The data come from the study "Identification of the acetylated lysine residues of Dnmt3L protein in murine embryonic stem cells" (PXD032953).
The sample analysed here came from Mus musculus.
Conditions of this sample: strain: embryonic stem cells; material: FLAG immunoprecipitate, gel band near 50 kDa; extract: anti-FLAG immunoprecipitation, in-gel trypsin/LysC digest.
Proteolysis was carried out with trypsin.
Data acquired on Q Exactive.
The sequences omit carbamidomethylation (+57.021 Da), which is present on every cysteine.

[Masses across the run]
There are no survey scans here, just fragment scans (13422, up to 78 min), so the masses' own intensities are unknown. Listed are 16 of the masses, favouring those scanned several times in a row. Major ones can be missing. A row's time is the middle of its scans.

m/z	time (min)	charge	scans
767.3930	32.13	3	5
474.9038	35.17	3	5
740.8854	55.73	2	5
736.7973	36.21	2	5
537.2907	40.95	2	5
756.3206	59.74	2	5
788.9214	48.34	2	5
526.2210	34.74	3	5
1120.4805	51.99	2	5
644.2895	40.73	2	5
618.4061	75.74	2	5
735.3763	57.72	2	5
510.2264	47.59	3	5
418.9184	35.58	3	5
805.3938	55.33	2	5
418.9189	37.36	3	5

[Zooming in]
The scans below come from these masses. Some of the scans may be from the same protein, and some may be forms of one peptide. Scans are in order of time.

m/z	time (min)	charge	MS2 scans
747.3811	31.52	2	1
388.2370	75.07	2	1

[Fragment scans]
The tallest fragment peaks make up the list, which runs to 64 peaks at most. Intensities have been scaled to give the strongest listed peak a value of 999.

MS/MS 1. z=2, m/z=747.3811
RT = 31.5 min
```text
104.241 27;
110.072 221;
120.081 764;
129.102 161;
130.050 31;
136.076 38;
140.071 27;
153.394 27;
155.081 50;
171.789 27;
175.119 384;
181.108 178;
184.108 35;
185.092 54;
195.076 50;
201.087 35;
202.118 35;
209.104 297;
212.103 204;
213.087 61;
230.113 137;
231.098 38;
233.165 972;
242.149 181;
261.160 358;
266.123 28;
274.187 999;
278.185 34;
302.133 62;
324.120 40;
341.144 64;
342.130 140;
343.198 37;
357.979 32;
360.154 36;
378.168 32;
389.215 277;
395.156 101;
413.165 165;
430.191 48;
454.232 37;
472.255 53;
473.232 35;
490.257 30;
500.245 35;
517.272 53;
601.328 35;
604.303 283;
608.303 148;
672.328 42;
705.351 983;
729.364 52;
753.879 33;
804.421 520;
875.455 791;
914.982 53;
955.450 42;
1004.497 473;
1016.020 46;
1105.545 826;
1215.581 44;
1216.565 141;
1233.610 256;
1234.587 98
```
Peptide: FLQTEAVTSQDVR - likely, 75%
Assigned peaks: imm F at 120.081; y1 at 175.119; EA internal at 201.087; QT-CO internal at 202.118; QT-H2O internal at 212.103; TE-H2O internal at 213.087; QT internal at 230.113; TE internal at 231.098; a2 at 233.165; LQ internal at 242.149; b2 at 261.160; y2 at 274.187; TEA internal at 302.133; LQT internal at 343.198; b3 at 389.215; QTEA internal at 430.191; b4-H2O at 472.255; y4-NH3 at 500.245; y4 at 517.272; y5 at 604.303; y11-H2O 2+ at 608.303; b6-H2O at 672.328; y6 at 705.351; y7 at 804.421; y8 at 875.455; y9 at 1004.497; b10 at 1105.545; y11 at 1233.610

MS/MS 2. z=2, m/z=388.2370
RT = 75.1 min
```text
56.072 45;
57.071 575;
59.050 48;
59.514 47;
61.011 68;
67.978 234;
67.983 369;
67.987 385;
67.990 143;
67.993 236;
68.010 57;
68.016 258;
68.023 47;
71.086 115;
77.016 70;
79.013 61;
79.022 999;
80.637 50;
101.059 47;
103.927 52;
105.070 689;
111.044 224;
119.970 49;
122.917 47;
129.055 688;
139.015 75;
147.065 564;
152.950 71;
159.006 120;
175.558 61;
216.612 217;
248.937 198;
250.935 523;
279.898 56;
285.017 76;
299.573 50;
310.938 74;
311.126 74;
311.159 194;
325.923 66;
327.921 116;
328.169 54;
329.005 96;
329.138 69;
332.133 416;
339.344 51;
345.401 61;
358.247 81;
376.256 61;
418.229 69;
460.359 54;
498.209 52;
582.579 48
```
Peptide: no peptide assigned

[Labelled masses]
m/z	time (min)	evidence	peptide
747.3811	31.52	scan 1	FLQTEAVTSQDVR (uncertain)
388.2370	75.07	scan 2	unknown